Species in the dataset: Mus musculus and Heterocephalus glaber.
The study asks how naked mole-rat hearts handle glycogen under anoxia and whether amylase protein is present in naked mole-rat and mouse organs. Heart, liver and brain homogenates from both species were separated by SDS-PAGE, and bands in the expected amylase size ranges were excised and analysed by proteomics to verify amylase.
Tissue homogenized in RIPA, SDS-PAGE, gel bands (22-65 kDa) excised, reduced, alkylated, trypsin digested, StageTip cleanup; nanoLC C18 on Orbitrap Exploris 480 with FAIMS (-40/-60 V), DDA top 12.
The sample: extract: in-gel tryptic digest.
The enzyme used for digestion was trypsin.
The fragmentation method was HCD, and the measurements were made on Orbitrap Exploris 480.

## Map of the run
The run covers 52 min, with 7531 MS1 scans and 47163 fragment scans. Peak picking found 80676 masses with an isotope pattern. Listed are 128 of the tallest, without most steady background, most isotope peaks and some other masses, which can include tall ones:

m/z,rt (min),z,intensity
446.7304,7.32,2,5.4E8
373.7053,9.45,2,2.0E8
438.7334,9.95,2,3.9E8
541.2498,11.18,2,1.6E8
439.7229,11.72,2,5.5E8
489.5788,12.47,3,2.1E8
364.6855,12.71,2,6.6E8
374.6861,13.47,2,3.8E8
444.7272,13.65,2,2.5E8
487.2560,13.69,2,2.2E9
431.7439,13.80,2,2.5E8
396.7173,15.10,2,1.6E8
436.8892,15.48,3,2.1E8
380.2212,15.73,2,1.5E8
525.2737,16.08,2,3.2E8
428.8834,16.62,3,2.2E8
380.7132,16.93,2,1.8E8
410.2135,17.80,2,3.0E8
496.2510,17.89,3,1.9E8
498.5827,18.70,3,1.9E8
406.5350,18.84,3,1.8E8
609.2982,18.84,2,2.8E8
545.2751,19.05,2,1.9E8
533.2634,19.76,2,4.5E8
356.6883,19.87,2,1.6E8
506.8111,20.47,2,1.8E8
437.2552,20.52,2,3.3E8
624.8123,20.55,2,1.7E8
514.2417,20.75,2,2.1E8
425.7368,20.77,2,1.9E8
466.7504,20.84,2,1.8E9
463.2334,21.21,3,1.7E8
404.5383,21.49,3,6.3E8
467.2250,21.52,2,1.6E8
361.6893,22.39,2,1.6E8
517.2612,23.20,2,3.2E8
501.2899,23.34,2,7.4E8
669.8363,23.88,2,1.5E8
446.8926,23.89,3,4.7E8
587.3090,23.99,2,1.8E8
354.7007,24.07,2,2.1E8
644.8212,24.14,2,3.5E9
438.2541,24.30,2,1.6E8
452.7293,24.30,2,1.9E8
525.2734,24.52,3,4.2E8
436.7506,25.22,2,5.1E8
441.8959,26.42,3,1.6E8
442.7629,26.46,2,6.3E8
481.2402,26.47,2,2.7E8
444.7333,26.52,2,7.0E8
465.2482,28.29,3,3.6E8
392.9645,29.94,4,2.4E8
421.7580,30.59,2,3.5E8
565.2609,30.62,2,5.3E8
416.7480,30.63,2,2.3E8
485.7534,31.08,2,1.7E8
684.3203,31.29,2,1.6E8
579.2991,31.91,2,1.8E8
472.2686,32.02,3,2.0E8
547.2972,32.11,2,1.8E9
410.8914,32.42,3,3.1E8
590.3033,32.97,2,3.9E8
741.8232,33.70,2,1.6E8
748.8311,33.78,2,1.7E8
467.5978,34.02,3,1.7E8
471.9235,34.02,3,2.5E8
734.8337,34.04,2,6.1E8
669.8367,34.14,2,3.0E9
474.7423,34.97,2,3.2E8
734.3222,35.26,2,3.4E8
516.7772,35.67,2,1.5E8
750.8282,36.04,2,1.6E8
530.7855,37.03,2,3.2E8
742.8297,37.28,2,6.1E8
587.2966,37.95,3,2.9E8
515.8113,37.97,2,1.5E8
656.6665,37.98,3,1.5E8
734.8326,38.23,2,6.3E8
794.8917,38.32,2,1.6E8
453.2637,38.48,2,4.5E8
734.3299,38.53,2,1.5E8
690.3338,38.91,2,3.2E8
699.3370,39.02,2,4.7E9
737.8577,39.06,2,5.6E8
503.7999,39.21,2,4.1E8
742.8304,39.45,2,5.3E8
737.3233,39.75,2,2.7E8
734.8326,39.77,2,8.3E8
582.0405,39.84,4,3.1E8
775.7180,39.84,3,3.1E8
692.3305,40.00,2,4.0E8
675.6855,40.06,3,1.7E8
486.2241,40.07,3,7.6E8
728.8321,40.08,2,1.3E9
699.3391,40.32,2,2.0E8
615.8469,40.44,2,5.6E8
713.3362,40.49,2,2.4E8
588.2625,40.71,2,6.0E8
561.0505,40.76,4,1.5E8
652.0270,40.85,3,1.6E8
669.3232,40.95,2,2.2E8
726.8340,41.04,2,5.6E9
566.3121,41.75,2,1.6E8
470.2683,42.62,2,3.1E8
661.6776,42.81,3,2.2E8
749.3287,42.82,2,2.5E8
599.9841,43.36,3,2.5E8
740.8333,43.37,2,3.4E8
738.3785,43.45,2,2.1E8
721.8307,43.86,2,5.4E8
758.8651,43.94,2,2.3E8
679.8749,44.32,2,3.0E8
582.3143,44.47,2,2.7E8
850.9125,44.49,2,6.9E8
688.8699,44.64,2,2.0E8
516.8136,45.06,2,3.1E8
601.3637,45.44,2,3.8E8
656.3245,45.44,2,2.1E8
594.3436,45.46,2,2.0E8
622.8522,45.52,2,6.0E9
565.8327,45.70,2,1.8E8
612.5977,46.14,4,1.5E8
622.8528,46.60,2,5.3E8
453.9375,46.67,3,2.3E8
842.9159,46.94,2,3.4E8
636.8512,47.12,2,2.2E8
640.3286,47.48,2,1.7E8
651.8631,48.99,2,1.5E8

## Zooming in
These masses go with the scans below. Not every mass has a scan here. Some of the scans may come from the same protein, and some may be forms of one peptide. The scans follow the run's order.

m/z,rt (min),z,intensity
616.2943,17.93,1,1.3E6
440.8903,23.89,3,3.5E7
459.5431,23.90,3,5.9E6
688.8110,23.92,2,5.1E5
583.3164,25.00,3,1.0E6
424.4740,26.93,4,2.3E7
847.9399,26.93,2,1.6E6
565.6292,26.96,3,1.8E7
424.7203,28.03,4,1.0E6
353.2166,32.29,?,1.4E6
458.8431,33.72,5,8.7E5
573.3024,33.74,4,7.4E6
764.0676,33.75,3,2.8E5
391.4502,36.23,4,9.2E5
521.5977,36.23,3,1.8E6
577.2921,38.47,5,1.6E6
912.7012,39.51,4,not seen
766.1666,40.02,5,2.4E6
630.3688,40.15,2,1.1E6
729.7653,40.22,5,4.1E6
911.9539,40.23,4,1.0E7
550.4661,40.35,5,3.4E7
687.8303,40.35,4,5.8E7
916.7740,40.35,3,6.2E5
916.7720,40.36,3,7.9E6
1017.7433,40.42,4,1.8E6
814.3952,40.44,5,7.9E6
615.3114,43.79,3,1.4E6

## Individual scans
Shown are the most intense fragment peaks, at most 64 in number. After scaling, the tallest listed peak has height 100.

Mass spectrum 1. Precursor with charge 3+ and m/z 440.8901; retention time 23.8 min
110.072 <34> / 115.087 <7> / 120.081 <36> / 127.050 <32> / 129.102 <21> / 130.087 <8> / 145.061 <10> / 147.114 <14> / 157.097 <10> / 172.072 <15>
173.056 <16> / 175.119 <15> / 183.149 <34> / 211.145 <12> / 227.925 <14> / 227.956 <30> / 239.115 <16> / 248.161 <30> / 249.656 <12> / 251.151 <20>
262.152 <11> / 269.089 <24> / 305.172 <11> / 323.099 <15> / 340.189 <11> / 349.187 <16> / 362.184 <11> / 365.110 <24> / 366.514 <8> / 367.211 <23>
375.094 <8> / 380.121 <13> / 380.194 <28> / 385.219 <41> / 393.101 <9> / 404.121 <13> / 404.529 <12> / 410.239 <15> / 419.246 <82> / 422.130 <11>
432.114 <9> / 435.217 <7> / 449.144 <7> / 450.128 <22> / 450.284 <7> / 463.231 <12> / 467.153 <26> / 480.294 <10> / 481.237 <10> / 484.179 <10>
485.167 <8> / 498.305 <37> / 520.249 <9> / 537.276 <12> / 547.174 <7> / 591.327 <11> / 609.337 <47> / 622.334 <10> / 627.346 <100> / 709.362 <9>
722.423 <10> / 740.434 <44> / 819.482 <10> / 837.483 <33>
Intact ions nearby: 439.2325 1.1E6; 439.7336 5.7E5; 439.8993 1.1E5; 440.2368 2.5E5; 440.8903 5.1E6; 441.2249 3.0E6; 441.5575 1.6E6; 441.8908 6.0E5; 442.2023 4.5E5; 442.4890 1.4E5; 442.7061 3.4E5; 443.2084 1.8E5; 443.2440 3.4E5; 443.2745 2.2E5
Assignment: GDNQS(-h2o)PIELHTK (35%) or GD(-h2o)NQSPIELHTK (30%) or GDNQSPIE(-h2o)LHTK (10%)
The doubt is over which residue is modified.
Peak annotations under the best match:
| m/z | ion |
|---|---|
| 110.07 | imm H |
| 129.10 | y1-H2O |
| 130.09 | y1-NH3 |
| 145.06 | a2 |
| 147.11 | y1 |
| 173.06 | b2 |
| 183.15 | int PI-CO |
| 211.15 | int PI |
| 239.12 | int HT |
| 248.16 | y2 |
| 249.66 | y4 2+ |
| 251.15 | int LH |
| 269.09 | b3-H2O |
| 305.17 | y5-H2O 2+ |
| 340.19 | int PIE |
| 362.18 | int ELH-H2O |
| 367.21 | y3-H2O |
| 380.19 | int ELH |
| 385.22 | y3 |
| 410.24 | y7-H2O 2+ |
| 419.25 | y7 2+ |
| 435.22 | prec-NH3 3+ |
| 467.15 | b5-NH3 |
| 480.29 | y4-H2O |
| 484.18 | b5 |
| 498.31 | y4 |
| 609.34 | y5-H2O |
| 627.35 | y5 |
| 722.42 | y6-H2O |
| 740.43 | y6 |
| 819.48 | y7-H2O |
| 837.48 | y7 |

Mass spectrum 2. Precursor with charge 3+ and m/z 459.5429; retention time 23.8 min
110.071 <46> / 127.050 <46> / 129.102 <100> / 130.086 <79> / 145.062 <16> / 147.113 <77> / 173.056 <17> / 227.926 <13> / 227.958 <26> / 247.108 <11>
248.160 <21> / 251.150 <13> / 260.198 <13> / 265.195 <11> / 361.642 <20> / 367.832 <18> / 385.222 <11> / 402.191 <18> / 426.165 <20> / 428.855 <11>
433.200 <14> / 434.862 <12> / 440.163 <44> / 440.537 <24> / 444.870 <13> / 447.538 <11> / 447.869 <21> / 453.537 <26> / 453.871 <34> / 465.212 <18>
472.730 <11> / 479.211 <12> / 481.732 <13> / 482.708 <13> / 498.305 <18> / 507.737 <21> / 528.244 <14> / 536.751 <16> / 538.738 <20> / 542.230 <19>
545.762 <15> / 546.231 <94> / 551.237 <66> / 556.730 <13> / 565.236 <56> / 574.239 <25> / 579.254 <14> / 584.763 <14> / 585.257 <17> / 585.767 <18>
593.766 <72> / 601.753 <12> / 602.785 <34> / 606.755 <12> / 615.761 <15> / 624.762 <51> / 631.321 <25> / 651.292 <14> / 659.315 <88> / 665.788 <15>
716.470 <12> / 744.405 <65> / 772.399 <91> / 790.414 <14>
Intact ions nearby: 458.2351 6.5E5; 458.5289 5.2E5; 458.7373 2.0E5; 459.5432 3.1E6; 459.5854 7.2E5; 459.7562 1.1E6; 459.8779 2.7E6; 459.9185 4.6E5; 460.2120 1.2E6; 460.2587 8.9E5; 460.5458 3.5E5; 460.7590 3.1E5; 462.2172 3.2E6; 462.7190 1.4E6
Assignment: GDNQSPIELHTK with a calcium ion in place of two protons (+37.947 Da); the site is not settled (90%)
Peak annotations:
| m/z | ion |
|---|---|
| 110.07 | imm H |
| 129.10 | y1-H2O |
| 130.09 | y1-NH3 |
| 145.06 | a2 |
| 147.11 | y1 |
| 173.06 | b2 |
| 248.16 | y2 |
| 385.22 | y3 |
| 402.19 | y10 3+ |
| 440.54 | y11 3+ |
| 453.54 | prec-H2O 3+ |
| 453.87 | prec-NH3 3+ |
| 472.73 | y8-H2O 2+ |
| 481.73 | y8 2+ |
| 498.31 | y4 |
| 536.75 | y9-H2O 2+ |
| 545.76 | y9 2+ |
| 556.73 | b10-NH3 2+ |
| 565.24 | b10 2+ |
| 602.79 | y10 2+ |
| 606.76 | b11-H2O 2+ |
| 615.76 | b11 2+ |
| 651.29 | y11-H2O 2+ |

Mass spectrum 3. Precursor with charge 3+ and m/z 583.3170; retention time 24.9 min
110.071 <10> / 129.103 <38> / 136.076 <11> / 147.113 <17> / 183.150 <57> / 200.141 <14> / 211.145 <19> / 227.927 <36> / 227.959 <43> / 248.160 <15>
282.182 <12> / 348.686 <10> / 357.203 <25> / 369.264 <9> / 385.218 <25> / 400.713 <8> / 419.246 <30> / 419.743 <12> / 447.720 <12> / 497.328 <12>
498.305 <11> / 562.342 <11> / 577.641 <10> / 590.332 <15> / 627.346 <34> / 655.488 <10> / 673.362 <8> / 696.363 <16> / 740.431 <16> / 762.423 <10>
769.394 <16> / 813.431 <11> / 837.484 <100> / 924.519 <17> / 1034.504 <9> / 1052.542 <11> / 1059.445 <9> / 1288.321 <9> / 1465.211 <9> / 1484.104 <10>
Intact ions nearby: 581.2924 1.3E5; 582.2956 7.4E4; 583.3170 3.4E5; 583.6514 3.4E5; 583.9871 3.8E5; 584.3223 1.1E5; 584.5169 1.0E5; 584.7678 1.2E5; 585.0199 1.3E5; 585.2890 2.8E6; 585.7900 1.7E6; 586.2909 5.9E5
Relative to scan 2, the neutral mass is about 371.32 Da heavier. Shared peaks include that scan's y1, y2, y3 and y4.
Assignment: PIAKGDNQSPIELHTK (99%)
Peak annotations:
| m/z | ion |
|---|---|
| 110.07 | imm H |
| 129.10 | y1-H2O |
| 147.11 | y1 |
| 183.15 | a2 |
| 200.14 | int AK |
| 211.15 | b2 |
| 248.16 | y2 |
| 282.18 | b3 |
| 348.69 | b7 2+ |
| 385.22 | y3 |
| 419.25 | y7 2+ |
| 447.72 | b9-NH3 2+ |
| 498.31 | y4 |
| 577.64 | prec-NH3 3+ |
| 590.33 | int PIELH |
| 627.35 | y5 |
| 673.36 | b13-H2O 2+ |
| 696.36 | b7 |
| 740.43 | y6 |
| 769.39 | y14 2+ |
| 837.48 | y7 |
| 924.52 | y8 |

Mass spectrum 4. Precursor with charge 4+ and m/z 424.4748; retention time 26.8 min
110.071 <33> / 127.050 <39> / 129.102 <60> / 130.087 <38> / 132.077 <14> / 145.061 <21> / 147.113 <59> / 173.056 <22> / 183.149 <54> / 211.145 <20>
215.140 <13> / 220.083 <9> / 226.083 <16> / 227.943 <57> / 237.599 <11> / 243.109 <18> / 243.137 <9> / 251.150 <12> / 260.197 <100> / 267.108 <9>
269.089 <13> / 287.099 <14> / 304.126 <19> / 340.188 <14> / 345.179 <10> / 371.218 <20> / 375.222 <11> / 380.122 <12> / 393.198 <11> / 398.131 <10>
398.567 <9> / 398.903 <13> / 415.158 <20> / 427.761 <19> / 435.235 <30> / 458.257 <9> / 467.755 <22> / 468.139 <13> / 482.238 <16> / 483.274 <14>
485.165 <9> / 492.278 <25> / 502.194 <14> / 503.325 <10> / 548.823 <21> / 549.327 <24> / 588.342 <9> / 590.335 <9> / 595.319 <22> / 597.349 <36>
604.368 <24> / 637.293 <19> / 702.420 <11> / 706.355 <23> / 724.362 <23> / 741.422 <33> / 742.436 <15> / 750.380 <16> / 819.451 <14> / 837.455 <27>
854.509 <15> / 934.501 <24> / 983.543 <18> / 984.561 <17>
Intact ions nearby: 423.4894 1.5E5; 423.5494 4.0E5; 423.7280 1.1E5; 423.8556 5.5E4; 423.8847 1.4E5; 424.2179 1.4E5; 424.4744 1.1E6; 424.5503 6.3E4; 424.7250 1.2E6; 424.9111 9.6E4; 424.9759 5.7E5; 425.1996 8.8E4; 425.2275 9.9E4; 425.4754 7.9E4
Assignment: GDNQSPIELHTKDIK (99%)
Peak annotations:
| m/z | ion |
|---|---|
| 110.07 | imm H |
| 129.10 | y1-H2O |
| 130.09 | y1-NH3 |
| 145.06 | a2 |
| 147.11 | y1 |
| 173.06 | b2 |
| 183.15 | int PI-CO |
| 211.15 | int PI |
| 215.14 | int IE-CO |
| 243.11 | int NQ |
| 243.14 | int IE |
| 251.15 | int LH |
| 260.20 | y2 |
| 269.09 | b3-H2O |
| 287.10 | b3 |
| 340.19 | int PIE |
| 345.18 | int TKD |
| 371.22 | y6 2+ |
| 375.22 | y3 |
| 398.13 | b4-NH3 |
| 398.57 | y10 3+ |
| 398.90 | y10 3+ isotope |
| 415.16 | b4 |
| 427.76 | y7 2+ |
| 482.24 | int HTKD |
| 483.27 | y8-H2O 2+ |
| 485.17 | b5-NH3 |
| 492.28 | y8 2+ |
| 502.19 | b5 |
| 503.33 | y4 |
| 548.82 | y9 2+ |
| 549.33 | y9 2+ isotope |
| 588.34 | y10-H2O 2+ |
| 597.35 | y10 2+ |
| 604.37 | y5 |
| 741.42 | y6 |
| 854.51 | y7 |
| 983.54 | y8 |

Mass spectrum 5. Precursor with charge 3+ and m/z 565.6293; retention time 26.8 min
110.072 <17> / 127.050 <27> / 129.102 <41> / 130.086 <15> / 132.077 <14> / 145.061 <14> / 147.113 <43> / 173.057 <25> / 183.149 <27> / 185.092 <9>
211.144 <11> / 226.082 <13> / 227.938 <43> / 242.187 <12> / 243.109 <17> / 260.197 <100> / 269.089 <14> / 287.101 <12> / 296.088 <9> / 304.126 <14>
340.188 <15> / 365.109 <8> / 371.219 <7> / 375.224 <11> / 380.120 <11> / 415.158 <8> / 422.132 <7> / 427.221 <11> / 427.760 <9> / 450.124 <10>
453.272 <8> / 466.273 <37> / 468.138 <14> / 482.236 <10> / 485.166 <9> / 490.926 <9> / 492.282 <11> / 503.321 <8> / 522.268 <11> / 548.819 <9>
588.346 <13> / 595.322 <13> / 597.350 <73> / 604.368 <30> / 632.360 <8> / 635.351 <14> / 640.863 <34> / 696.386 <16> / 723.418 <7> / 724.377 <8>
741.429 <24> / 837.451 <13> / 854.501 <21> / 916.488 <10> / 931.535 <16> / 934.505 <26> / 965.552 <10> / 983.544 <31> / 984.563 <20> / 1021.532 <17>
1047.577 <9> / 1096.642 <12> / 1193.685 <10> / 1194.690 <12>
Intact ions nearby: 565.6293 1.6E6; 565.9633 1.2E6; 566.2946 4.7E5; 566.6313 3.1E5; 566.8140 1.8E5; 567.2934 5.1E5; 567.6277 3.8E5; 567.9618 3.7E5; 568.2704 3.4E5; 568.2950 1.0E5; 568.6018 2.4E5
Same neutral mass as scan 4, in a different charge state and at about the same time. The peaks in common include scan 4's y6, y6 2+, y7, y7 2+, y8, y8 2+, y9 2+ and y10 2+.
Assignment: GDNQSPIELHTKDIK (99%)
Peak annotations:
| m/z | ion |
|---|---|
| 110.07 | imm H |
| 129.10 | y1-H2O |
| 130.09 | y1-NH3 |
| 145.06 | a2 |
| 147.11 | y1 |
| 173.06 | b2 |
| 183.15 | int PI-CO |
| 185.09 | int SP |
| 211.14 | int PI |
| 242.19 | y2-H2O |
| 243.11 | int NQ |
| 260.20 | y2 |
| 269.09 | b3-H2O |
| 287.10 | b3 |
| 340.19 | int PIE |
| 371.22 | y6 2+ |
| 375.22 | y3 |
| 415.16 | b4 |
| 427.22 | int SPIE |
| 427.76 | y7 2+ |
| 453.27 | int PIEL |
| 482.24 | int HTKD |
| 485.17 | b5-NH3 |
| 492.28 | y8 2+ |
| 503.32 | y4 |
| 548.82 | y9 2+ |
| 588.35 | y10-H2O 2+ |
| 597.35 | y10 2+ |
| 604.37 | y5 |
| 632.36 | y11-NH3 2+ |
| 640.86 | y11 2+ |
| 696.39 | y12-NH3 2+ |
| 723.42 | y6-H2O |
| 741.43 | y6 |
| 854.50 | y7 |
| 965.55 | y8-H2O |
| 983.54 | y8 |
| 1096.64 | y9 |
| 1193.69 | y10 |
| 1194.69 | y10 isotope |

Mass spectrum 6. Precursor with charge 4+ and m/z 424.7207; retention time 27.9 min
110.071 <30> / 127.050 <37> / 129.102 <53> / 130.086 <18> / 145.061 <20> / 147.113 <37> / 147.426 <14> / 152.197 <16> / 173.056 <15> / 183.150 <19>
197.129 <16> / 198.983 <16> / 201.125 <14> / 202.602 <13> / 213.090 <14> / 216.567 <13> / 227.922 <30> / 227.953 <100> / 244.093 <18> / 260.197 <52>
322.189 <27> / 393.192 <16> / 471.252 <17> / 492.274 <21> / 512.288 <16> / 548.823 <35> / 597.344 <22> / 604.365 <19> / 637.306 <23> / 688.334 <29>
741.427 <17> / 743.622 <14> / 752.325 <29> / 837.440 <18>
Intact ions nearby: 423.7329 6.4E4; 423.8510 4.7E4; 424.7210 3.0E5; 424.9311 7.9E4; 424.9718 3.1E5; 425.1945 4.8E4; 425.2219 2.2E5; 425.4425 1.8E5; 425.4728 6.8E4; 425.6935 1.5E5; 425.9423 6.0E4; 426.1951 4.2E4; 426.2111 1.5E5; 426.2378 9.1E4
Compared with scan 4, this peptide measures about 0.98 Da heavier. The peaks in common include that scan's b2, y1, y2, y5, y6, y8 2+, y9 2+ and y10 2+.
Assignment: GDN(deam)QSPIELHTKDIK (70%) or GDNQ(deam)SPIELHTKDIK (20%)
Peak annotations under the best match:
| m/z | ion |
|---|---|
| 110.07 | imm H |
| 129.10 | y1-H2O |
| 130.09 | y1-NH3 |
| 145.06 | a2 |
| 147.11 | y1 |
| 173.06 | b2 |
| 260.20 | y2 |
| 492.27 | y8 2+ |
| 548.82 | y9 2+ |
| 597.34 | y10 2+ |
| 604.37 | y5 |
| 741.43 | y6 |

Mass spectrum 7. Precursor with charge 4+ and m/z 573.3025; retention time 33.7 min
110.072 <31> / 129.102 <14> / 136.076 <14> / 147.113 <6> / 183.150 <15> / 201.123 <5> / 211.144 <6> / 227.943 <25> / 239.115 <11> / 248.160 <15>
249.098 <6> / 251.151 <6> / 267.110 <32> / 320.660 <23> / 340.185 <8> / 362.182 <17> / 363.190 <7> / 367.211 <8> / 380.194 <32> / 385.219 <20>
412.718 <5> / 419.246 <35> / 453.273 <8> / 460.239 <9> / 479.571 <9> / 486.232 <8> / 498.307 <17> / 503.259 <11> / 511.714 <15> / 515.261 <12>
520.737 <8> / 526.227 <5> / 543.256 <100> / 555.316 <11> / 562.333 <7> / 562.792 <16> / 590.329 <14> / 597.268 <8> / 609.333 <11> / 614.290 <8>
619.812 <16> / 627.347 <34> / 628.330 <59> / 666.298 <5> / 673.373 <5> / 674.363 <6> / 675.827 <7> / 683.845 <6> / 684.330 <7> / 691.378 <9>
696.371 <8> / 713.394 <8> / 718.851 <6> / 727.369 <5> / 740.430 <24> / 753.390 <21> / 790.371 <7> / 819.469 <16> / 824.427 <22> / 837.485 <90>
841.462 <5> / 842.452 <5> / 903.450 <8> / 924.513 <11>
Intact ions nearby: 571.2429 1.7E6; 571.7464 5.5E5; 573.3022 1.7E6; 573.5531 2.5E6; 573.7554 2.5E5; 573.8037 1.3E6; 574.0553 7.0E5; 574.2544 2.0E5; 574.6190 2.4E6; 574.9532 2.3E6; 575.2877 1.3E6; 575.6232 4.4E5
Compared with scan 3, the neutral mass is about 542.25 Da heavier. Recurring here: scan 3's y2, y3, y4, y5, y6, y7, y7 2+ and y8. Moved by the same mass, divided by the ion's charge: that scan's b2 to 753.39 (b6 here), b3 to 824.43 (b7 here), b7 2+ to 619.81 (b11 2+ here).
Assignment: HELYPIAKGDNQSPIELHTK (99%)
Peak annotations:
| m/z | ion |
|---|---|
| 110.07 | imm H |
| 129.10 | y1-H2O |
| 136.08 | imm Y |
| 147.11 | y1 |
| 183.15 | int PI-CO |
| 211.14 | int PI |
| 239.12 | a2 |
| 248.16 | y2 |
| 249.10 | b2-H2O |
| 251.15 | int LH |
| 267.11 | b2 |
| 320.66 | b5 2+ |
| 340.19 | int PIE |
| 362.18 | b3-H2O |
| 367.21 | y3-H2O |
| 380.19 | b3 |
| 385.22 | y3 |
| 412.72 | b7 2+ |
| 419.25 | y7 2+ |
| 453.27 | int PIEL |
| 498.31 | y4 |
| 515.26 | a4 |
| 543.26 | b4 |
| 562.79 | b10 2+ |
| 590.33 | int PIELH |
| 609.33 | y5-H2O |
| 619.81 | b11 2+ |
| 627.35 | y5 |
| 683.85 | b12 2+ |
| 691.38 | int PIELHT |
| 718.85 | b13-NH3 2+ |
| 727.37 | b13 2+ |
| 740.43 | y6 |
| 753.39 | b6 |
| 819.47 | y7-H2O |
| 824.43 | b7 |
| 837.49 | y7 |
| 924.51 | y8 |

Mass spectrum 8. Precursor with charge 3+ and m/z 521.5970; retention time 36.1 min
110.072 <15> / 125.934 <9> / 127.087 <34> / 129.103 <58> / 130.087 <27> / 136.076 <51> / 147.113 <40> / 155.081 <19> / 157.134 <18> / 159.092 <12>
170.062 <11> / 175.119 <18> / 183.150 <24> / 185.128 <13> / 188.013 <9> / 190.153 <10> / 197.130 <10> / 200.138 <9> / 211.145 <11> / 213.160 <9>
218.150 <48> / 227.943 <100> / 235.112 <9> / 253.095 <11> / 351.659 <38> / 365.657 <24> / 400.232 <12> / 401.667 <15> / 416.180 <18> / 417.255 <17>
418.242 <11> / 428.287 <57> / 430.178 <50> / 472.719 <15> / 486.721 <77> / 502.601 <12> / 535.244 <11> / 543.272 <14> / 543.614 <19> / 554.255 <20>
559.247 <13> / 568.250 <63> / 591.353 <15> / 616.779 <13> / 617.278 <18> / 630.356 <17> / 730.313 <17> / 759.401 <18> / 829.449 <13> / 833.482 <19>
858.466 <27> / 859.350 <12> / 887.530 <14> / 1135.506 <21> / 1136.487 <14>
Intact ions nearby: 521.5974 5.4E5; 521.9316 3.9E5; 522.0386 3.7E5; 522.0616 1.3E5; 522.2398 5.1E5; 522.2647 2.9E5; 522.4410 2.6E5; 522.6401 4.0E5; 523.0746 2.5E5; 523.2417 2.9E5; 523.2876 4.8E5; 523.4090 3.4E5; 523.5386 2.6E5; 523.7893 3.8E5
Assignment: GPDHWHELYPIAK (99%)
Peak annotations:
| m/z | ion |
|---|---|
| 110.07 | imm H |
| 127.09 | a2 |
| 129.10 | y1-H2O |
| 130.09 | y1-NH3 |
| 136.08 | imm Y |
| 147.11 | y1 |
| 155.08 | b2 |
| 157.13 | int IA-CO |
| 159.09 | imm W |
| 183.15 | int PI-CO |
| 185.13 | int IA |
| 200.14 | y2-H2O |
| 211.15 | int PI |
| 218.15 | y2 |
| 253.10 | int DH |
| 365.66 | b6 2+ |
| 428.29 | y4 |
| 430.18 | b7 2+ |
| 486.72 | b8 2+ |
| 559.25 | b9-H2O 2+ |
| 568.25 | b9 2+ |
| 591.35 | y5 |
| 616.78 | b10 2+ |
| 617.28 | b10 2+ isotope |
| 730.31 | b6 |
| 833.48 | y7 |
| 859.35 | b7 |
| 1135.51 | b9 |

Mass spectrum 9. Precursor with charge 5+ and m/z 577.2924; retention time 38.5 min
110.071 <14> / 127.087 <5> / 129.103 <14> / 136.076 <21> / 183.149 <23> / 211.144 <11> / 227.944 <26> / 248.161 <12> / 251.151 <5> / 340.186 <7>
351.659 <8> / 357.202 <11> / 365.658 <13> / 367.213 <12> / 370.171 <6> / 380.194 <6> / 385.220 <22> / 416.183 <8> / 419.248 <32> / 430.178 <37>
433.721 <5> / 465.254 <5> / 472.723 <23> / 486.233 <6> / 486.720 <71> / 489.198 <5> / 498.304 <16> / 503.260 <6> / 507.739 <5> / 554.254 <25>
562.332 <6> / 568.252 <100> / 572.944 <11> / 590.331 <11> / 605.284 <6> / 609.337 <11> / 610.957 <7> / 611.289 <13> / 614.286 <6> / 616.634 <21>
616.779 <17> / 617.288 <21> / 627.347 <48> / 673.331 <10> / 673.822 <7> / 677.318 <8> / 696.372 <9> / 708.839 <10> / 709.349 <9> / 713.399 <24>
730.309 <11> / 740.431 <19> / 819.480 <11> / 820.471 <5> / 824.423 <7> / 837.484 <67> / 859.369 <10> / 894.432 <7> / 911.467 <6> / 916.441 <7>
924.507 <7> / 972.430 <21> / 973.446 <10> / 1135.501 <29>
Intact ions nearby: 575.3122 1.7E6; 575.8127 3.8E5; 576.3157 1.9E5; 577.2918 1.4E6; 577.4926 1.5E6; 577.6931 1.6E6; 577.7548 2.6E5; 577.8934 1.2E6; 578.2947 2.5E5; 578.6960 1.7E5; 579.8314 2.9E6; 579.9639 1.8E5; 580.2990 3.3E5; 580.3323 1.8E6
Relative to scan 7, the neutral mass is about 592.24 Da heavier. Shared peaks include scan 7's y2, y3, y4, y5, y6, y7 and y7 2+. Moved by the same mass, divided by the ion's charge: that scan's b3 to 972.43 (b8 here), b4 to 1135.50 (b9 here), b5 2+ to 616.78 (b10 2+ here), b7 2+ to 708.84 (b12 2+ here).
Assignment: GPDHWHELYPIAKGDNQSPIELHTK (99%)
Peak annotations:
| m/z | ion |
|---|---|
| 110.07 | imm H |
| 127.09 | a2 |
| 129.10 | y1-H2O |
| 136.08 | imm Y |
| 183.15 | int PI-CO |
| 211.14 | int PI |
| 248.16 | y2 |
| 251.15 | int LH |
| 340.19 | int PIE |
| 365.66 | b6 2+ |
| 367.21 | y3-H2O |
| 380.19 | int HEL |
| 385.22 | y3 |
| 419.25 | y7 2+ |
| 430.18 | b7 2+ |
| 486.72 | b8 2+ |
| 498.30 | y4 |
| 568.25 | b9 2+ |
| 572.94 | b15 3+ |
| 590.33 | int PIELH |
| 609.34 | y5-H2O |
| 610.96 | b16 3+ |
| 611.29 | b16 3+ isotope |
| 616.78 | b10 2+ |
| 627.35 | y5 |
| 708.84 | b12 2+ |
| 730.31 | b6 |
| 740.43 | y6 |
| 819.48 | y7-H2O |
| 837.48 | y7 |
| 972.43 | b8 |
| 1135.50 | b9 |

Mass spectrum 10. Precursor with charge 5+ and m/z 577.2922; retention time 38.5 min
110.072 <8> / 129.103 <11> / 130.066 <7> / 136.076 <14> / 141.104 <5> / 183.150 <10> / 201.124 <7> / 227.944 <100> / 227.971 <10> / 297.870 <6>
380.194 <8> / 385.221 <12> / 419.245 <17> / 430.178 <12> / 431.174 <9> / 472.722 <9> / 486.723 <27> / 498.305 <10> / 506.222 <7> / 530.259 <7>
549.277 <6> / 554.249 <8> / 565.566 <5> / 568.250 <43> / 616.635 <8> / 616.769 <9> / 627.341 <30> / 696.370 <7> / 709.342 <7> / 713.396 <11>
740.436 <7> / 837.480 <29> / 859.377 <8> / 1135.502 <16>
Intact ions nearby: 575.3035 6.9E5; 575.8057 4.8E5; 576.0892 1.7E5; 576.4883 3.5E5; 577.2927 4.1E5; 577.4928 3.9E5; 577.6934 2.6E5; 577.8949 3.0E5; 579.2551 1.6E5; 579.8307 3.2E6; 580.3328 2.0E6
The same precursor as scan 9 and at about the same time. Recurring here: that scan's b9 2+, b10 2+, y3, y4, y5, y6, y7 and y7 2+.
Assignment: GPDHWHELYPIAKGDNQSPIELHTK (90%)
Peak annotations:
| m/z | ion |
|---|---|
| 110.07 | imm H |
| 129.10 | y1-H2O |
| 136.08 | imm Y |
| 380.19 | int HEL |
| 385.22 | y3 |
| 419.25 | y7 2+ |
| 430.18 | b7 2+ |
| 486.72 | b8 2+ |
| 498.31 | y4 |
| 568.25 | b9 2+ |
| 616.77 | b10 2+ |
| 627.34 | y5 |
| 740.44 | y6 |
| 837.48 | y7 |
| 1135.50 | b9 |

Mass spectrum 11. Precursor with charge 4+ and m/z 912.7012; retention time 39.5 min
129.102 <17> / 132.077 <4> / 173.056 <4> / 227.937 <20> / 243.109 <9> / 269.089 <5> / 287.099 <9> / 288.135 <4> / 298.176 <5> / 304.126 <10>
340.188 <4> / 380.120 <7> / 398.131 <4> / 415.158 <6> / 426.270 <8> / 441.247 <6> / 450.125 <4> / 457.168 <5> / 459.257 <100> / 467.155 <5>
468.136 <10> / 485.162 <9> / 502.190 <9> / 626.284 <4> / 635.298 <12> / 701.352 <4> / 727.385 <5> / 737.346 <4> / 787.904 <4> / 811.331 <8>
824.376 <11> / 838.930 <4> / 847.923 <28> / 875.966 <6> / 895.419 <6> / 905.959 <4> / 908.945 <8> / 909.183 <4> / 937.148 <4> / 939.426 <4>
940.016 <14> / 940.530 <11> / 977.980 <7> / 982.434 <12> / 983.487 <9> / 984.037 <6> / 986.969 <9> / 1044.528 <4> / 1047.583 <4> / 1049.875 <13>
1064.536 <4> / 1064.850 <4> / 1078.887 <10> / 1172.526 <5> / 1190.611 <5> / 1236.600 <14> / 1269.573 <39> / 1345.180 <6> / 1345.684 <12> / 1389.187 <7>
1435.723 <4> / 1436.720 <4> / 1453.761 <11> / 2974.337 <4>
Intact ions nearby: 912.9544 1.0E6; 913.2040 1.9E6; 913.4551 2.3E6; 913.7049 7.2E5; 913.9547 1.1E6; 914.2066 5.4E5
Assignment: GDNQSPIELHTKDIKYDPSLKPWSASYDPGSAK via the M+3 peak (90%)
Peak annotations:
| m/z | ion |
|---|---|
| 129.10 | y1-H2O |
| 173.06 | b2 |
| 269.09 | b3-H2O |
| 287.10 | b3 |
| 298.18 | int SPI |
| 340.19 | int PIE |
| 398.13 | b4-NH3 |
| 415.16 | b4 |
| 426.27 | int PSLK |
| 441.25 | y5-H2O |
| 459.26 | y5 |
| 485.16 | b5-NH3 |
| 502.19 | b5 |
| 737.35 | y7 |
| 824.38 | y8 |
| 838.93 | b15 2+ |
| 895.42 | y9 |
| 977.98 | b17 2+ |
| 1190.61 | b21 2+ |

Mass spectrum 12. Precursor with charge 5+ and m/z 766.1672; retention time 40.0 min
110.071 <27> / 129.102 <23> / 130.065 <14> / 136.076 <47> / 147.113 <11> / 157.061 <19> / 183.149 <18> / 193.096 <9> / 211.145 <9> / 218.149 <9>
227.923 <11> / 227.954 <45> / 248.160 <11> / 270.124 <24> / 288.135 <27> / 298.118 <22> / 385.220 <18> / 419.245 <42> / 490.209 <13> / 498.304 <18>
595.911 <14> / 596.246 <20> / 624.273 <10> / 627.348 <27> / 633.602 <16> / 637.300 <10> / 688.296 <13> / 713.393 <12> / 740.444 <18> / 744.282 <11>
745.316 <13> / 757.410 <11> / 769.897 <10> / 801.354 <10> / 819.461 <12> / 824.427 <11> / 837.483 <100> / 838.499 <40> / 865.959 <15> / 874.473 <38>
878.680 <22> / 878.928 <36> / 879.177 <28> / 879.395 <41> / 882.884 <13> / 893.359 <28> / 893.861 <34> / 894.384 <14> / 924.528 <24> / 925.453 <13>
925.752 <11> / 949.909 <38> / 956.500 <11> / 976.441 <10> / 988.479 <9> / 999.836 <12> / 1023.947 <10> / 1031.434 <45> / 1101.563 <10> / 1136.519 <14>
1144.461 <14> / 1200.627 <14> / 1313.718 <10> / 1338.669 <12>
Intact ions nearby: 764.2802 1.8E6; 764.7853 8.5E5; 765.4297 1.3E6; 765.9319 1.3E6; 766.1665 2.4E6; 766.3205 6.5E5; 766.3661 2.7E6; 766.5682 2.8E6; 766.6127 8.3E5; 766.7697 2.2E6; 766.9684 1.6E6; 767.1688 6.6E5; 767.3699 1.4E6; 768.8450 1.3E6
Compared with scan 9, this peptide measures about 944.37 Da heavier. Shared peaks include scan 9's y2, y3, y4, y5, y7 and y7 2+. Shifted by that mass, divided by the ion's charge: scan 9's b16 3+ to 925.75 (b24 3+ here).
Assignment: EWGYASHNGPDHWHELYPIAKGDNQSPIELHTK (90%)
Peak annotations:
| m/z | ion |
|---|---|
| 110.07 | imm H |
| 129.10 | y1-H2O |
| 136.08 | imm Y |
| 147.11 | y1 |
| 183.15 | int PI-CO |
| 211.15 | int PI |
| 248.16 | y2 |
| 288.14 | a2 |
| 298.12 | b2-H2O |
| 385.22 | y3 |
| 419.25 | y7 2+ |
| 498.30 | y4 |
| 627.35 | y5 |
| 837.48 | y7 |
| 865.96 | y16-NH3 2+ |
| 874.47 | y16 2+ |
| 893.36 | b15-H2O 2+ |
| 893.86 | b15-NH3 2+ |
| 925.75 | b24 3+ |
| 949.91 | b16-H2O 2+ |
| 1031.43 | b17-H2O 2+ |
| 1338.67 | y12 |

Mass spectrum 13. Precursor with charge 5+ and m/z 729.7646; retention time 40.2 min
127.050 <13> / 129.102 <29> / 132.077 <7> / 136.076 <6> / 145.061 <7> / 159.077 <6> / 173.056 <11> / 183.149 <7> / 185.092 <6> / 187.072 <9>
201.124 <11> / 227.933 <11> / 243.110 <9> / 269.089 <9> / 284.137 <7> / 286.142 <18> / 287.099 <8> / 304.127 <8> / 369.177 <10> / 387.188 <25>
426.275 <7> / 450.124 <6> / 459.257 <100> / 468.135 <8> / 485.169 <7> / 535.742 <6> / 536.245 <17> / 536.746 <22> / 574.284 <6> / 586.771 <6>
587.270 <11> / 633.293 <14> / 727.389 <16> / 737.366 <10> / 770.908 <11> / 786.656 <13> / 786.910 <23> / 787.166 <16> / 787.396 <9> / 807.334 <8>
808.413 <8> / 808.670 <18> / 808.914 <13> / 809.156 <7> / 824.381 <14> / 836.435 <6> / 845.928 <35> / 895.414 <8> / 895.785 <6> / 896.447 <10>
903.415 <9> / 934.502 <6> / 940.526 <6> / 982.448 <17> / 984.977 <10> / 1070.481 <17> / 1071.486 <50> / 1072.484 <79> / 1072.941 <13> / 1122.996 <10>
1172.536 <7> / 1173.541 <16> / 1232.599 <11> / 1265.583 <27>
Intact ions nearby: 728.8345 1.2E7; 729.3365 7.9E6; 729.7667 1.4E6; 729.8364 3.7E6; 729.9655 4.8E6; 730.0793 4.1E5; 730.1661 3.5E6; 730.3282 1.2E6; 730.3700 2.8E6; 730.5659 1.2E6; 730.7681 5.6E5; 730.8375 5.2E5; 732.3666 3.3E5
Assignment: GDNQSPIELHTKDIKYDPSLKPWSASYDPGSAK (90%)
Peak annotations:
| m/z | ion |
|---|---|
| 129.10 | y1-H2O |
| 136.08 | imm Y |
| 145.06 | a2 |
| 173.06 | b2 |
| 201.12 | y2-NH3 |
| 269.09 | b3-H2O |
| 287.10 | b3 |
| 369.18 | y7 2+ |
| 426.28 | int PSLK |
| 459.26 | y5 |
| 574.28 | y6 |
| 633.29 | y12 2+ |
| 824.38 | y8 |
| 845.93 | y16 2+ |
| 895.41 | y9 |
| 982.45 | y10 |
| 984.98 | y18 2+ |
| 1265.58 | y12 |

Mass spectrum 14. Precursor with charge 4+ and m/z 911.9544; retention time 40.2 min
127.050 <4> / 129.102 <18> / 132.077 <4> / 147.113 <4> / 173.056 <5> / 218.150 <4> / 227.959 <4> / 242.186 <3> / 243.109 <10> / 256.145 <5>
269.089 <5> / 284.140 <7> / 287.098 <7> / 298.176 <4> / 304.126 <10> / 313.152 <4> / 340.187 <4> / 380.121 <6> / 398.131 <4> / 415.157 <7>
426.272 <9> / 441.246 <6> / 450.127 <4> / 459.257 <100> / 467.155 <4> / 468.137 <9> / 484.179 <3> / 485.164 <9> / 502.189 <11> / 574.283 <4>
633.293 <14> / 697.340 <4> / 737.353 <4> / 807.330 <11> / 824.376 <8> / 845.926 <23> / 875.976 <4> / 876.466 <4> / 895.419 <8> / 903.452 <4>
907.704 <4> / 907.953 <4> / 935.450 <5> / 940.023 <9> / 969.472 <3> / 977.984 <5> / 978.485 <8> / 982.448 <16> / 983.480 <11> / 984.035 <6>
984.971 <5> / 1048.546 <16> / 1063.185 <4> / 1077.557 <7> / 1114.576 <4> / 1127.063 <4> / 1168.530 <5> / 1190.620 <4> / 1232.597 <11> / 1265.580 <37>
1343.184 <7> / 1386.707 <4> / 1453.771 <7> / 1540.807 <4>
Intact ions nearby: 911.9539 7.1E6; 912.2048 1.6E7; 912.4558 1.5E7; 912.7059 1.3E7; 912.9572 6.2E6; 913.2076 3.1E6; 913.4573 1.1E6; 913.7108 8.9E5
Same neutral mass as scan 13, at another charge and at about the same time. Shared peaks include that scan's y6, y8, y9, y10, y12, y12 2+, y16 2+ and y18 2+.
Assignment: GDNQSPIELHTKDIKYDPSLKPWSASYDPGSAK (99%)
Peak annotations:
| m/z | ion |
|---|---|
| 129.10 | y1-H2O |
| 147.11 | y1 |
| 173.06 | b2 |
| 218.15 | y2 |
| 242.19 | int IK |
| 243.11 | int NQ |
| 256.15 | int PW-CO |
| 269.09 | b3-H2O |
| 284.14 | int PW |
| 287.10 | b3 |
| 298.18 | int SPI |
| 313.15 | int QSP |
| 340.19 | int PIE |
| 398.13 | b4-NH3 |
| 415.16 | b4 |
| 426.27 | int PSLK |
| 441.25 | y5-H2O |
| 459.26 | y5 |
| 484.18 | b5-H2O |
| 485.16 | b5-NH3 |
| 502.19 | b5 |
| 574.28 | y6 |
| 633.29 | y12 2+ |
| 697.34 | y13 2+ |
| 737.35 | y7 |
| 824.38 | y8 |
| 845.93 | y16 2+ |
| 895.42 | y9 |
| 907.70 | prec-NH3 4+ |
| 907.95 | prec-NH3 4+ isotope |
| 969.47 | b17-NH3 2+ |
| 977.98 | b17 2+ |
| 978.49 | y26 3+ |
| 982.45 | y10 |
| 984.97 | y18 2+ |
| 1048.55 | y28 3+ |
| 1077.56 | y29 3+ |
| 1168.53 | y11 |
| 1190.62 | b21 2+ |
| 1265.58 | y12 |

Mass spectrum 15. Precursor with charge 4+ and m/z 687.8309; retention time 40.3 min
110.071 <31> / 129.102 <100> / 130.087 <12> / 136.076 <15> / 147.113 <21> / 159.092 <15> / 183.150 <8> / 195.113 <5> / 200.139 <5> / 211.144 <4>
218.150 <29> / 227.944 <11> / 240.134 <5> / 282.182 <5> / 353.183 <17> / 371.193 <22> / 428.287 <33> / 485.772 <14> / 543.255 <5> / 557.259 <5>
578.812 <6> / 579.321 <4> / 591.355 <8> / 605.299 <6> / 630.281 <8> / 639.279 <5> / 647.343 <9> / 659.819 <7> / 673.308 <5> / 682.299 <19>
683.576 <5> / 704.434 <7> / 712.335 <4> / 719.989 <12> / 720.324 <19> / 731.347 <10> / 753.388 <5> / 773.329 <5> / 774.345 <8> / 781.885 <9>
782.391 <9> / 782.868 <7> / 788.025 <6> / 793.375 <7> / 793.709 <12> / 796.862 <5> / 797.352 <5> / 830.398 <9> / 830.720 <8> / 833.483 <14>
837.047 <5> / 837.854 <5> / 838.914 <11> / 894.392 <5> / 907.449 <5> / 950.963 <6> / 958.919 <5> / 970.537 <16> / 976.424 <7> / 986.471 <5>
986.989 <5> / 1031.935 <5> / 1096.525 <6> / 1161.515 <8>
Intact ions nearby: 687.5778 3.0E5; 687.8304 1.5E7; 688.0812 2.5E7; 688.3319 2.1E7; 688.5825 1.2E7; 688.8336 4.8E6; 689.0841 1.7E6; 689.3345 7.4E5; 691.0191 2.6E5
Against scan 8, this peptide measures about 1185.53 Da heavier. The peaks in common include scan 8's y1, y2, y4, y5 and y7.
Assignment: (ac)-AKEWGYASHNGPDHWHELYPIAK (99%)
Peak annotations:
| m/z | ion |
|---|---|
| 110.07 | imm H |
| 129.10 | y1-H2O |
| 130.09 | y1-NH3 |
| 136.08 | imm Y |
| 147.11 | y1 |
| 159.09 | imm W |
| 183.15 | int PI-CO |
| 200.14 | y2-H2O |
| 211.14 | int PI |
| 218.15 | y2 |
| 282.18 | int PIA |
| 353.18 | b3-H2O |
| 371.19 | b3 |
| 428.29 | y4 |
| 485.77 | y8 2+ |
| 543.26 | int HELY |
| 578.81 | y9 2+ |
| 591.36 | y5 |
| 605.30 | y15 3+ |
| 639.28 | b16 3+ |
| 647.34 | y10 2+ |
| 682.30 | b17 3+ |
| 683.58 | prec-NH3 4+ |
| 704.43 | y6 |
| 712.34 | y18 3+ |
| 719.99 | b18 3+ |
| 720.32 | b18 3+ isotope |
| 731.35 | y19 3+ |
| 753.39 | y12 2+ |
| 774.35 | b19 3+ |
| 781.89 | y13 2+ |
| 782.39 | y13 2+ isotope |
| 793.38 | y20 3+ |
| 793.71 | y20 3+ isotope |
| 796.86 | b14 2+ |
| 830.40 | b7-H2O |
| 833.48 | y7 |
| 838.91 | y14 2+ |
| 907.45 | y15 2+ |
| 950.96 | y16 2+ |
| 970.54 | y8 |
| 986.47 | y17 2+ |
| 1096.53 | y19 2+ |

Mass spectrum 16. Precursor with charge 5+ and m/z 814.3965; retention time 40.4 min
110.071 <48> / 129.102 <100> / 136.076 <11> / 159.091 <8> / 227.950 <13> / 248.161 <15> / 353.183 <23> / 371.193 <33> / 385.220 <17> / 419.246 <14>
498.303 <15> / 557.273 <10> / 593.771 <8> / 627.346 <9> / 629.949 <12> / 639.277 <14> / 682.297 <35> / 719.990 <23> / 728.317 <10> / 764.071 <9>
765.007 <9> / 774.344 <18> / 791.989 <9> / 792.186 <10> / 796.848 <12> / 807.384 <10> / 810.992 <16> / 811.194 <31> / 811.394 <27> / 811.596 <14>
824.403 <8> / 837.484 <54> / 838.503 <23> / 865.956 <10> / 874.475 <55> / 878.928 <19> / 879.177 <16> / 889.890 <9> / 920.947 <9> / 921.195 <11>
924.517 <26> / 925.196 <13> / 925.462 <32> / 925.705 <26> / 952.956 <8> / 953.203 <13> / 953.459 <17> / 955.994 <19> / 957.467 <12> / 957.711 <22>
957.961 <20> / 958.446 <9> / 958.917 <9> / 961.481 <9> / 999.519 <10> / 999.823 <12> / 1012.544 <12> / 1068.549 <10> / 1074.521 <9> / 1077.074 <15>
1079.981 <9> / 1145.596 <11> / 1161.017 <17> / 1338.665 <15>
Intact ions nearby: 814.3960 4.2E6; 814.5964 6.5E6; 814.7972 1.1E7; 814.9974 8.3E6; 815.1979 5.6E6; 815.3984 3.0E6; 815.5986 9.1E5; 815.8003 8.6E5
Relative to scan 15, the neutral mass is about 1319.65 Da heavier. Recurring here: scan 15's b3, b14 2+, b16 3+, b17 3+, b18 3+ and b19 3+. Shifted by that mass, divided by the ion's charge: scan 15's y8 2+ to 1145.60 (y20 2+ here).
Assignment: (ac)-AKEWGYASHNGPDHWHELYPIAKGDNQSPIELHTK (99%)
Peak annotations:
| m/z | ion |
|---|---|
| 110.07 | imm H |
| 129.10 | y1-H2O |
| 136.08 | imm Y |
| 159.09 | imm W |
| 248.16 | y2 |
| 353.18 | b3-H2O |
| 371.19 | b3 |
| 385.22 | y3 |
| 419.25 | y7 2+ |
| 498.30 | y4 |
| 557.27 | b4 |
| 593.77 | b10 2+ |
| 627.35 | y5 |
| 639.28 | b16 3+ |
| 682.30 | b17 3+ |
| 719.99 | b18 3+ |
| 728.32 | b13 2+ |
| 764.07 | y20 3+ |
| 774.34 | b19 3+ |
| 796.85 | b14 2+ |
| 810.99 | prec-NH3 5+ |
| 811.19 | prec-NH3 5+ isotope |
| 811.39 | prec-NH3 5+ 2nd isotope |
| 811.60 | prec-NH3 5+ 3rd isotope |
| 837.48 | y7 |
| 865.96 | y16-NH3 2+ |
| 874.48 | y16 2+ |
| 889.89 | b15 2+ |
| 924.52 | y8 |
| 961.48 | y25 3+ |
| 1012.54 | y18 2+ |
| 1068.55 | y19-NH3 2+ |
| 1077.07 | y19 2+ |
| 1145.60 | y20 2+ |
| 1161.02 | b19 2+ |
| 1338.67 | y12 |

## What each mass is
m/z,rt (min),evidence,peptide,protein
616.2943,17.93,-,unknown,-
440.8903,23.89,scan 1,GDNQS(-h2o)PIELHTK (only a guess),"CA3, if the peptide is right"
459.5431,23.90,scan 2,GDNQSPIELHTK with a calcium ion in place of two protons (+37.947 Da) (unlocalised),CA3
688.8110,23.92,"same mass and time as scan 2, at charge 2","GDNQSPIELHTK plus a calcium ion in place of two protons (+37.947 Da), site not determined",CA3
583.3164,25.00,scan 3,PIAKGDNQSPIELHTK,CA3
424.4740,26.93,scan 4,GDNQSPIELHTKDIK,CA3
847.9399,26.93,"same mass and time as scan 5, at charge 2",GDNQSPIELHTKDIK,CA3
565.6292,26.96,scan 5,GDNQSPIELHTKDIK,CA3
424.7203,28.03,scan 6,GDN(deam)QSPIELHTKDIK (uncertain),CA3
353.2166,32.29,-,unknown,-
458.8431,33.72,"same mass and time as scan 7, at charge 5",HELYPIAKGDNQSPIELHTK,CA3
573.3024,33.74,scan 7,HELYPIAKGDNQSPIELHTK,CA3
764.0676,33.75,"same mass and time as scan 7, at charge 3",HELYPIAKGDNQSPIELHTK,CA3
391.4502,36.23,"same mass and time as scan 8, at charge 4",GPDHWHELYPIAK,CA3
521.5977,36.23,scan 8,GPDHWHELYPIAK,CA3
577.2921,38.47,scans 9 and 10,GPDHWHELYPIAKGDNQSPIELHTK,CA3
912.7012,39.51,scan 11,GDNQSPIELHTKDIKYDPSLKPWSASYDPGSAK via the M+3 peak,CA3
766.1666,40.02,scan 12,EWGYASHNGPDHWHELYPIAKGDNQSPIELHTK,CA3
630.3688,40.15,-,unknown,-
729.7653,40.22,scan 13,GDNQSPIELHTKDIKYDPSLKPWSASYDPGSAK,CA3
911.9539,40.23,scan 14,GDNQSPIELHTKDIKYDPSLKPWSASYDPGSAK,CA3
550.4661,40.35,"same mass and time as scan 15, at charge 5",(ac)-AKEWGYASHNGPDHWHELYPIAK,CA3
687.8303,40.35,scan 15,(ac)-AKEWGYASHNGPDHWHELYPIAK,CA3
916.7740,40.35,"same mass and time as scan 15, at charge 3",(ac)-AKEWGYASHNGPDHWHELYPIAK,CA3
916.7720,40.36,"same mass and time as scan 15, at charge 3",(ac)-AKEWGYASHNGPDHWHELYPIAK,CA3
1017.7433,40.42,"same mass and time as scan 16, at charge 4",(ac)-AKEWGYASHNGPDHWHELYPIAKGDNQSPIELHTK,CA3
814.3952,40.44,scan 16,(ac)-AKEWGYASHNGPDHWHELYPIAKGDNQSPIELHTK,CA3
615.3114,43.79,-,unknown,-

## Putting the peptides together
- Scans 2, 3, 4, 5, 6, 7, 8, 9, 10, 11, 12, 13, 14, 15 and 16: 10 peptides of Carbonic anhydrase (CA3, A0A0P6IYI5, Heterocephalus glaber). These scans cover residues 37-92 of its 295 residues. Scan 1 may belong here too.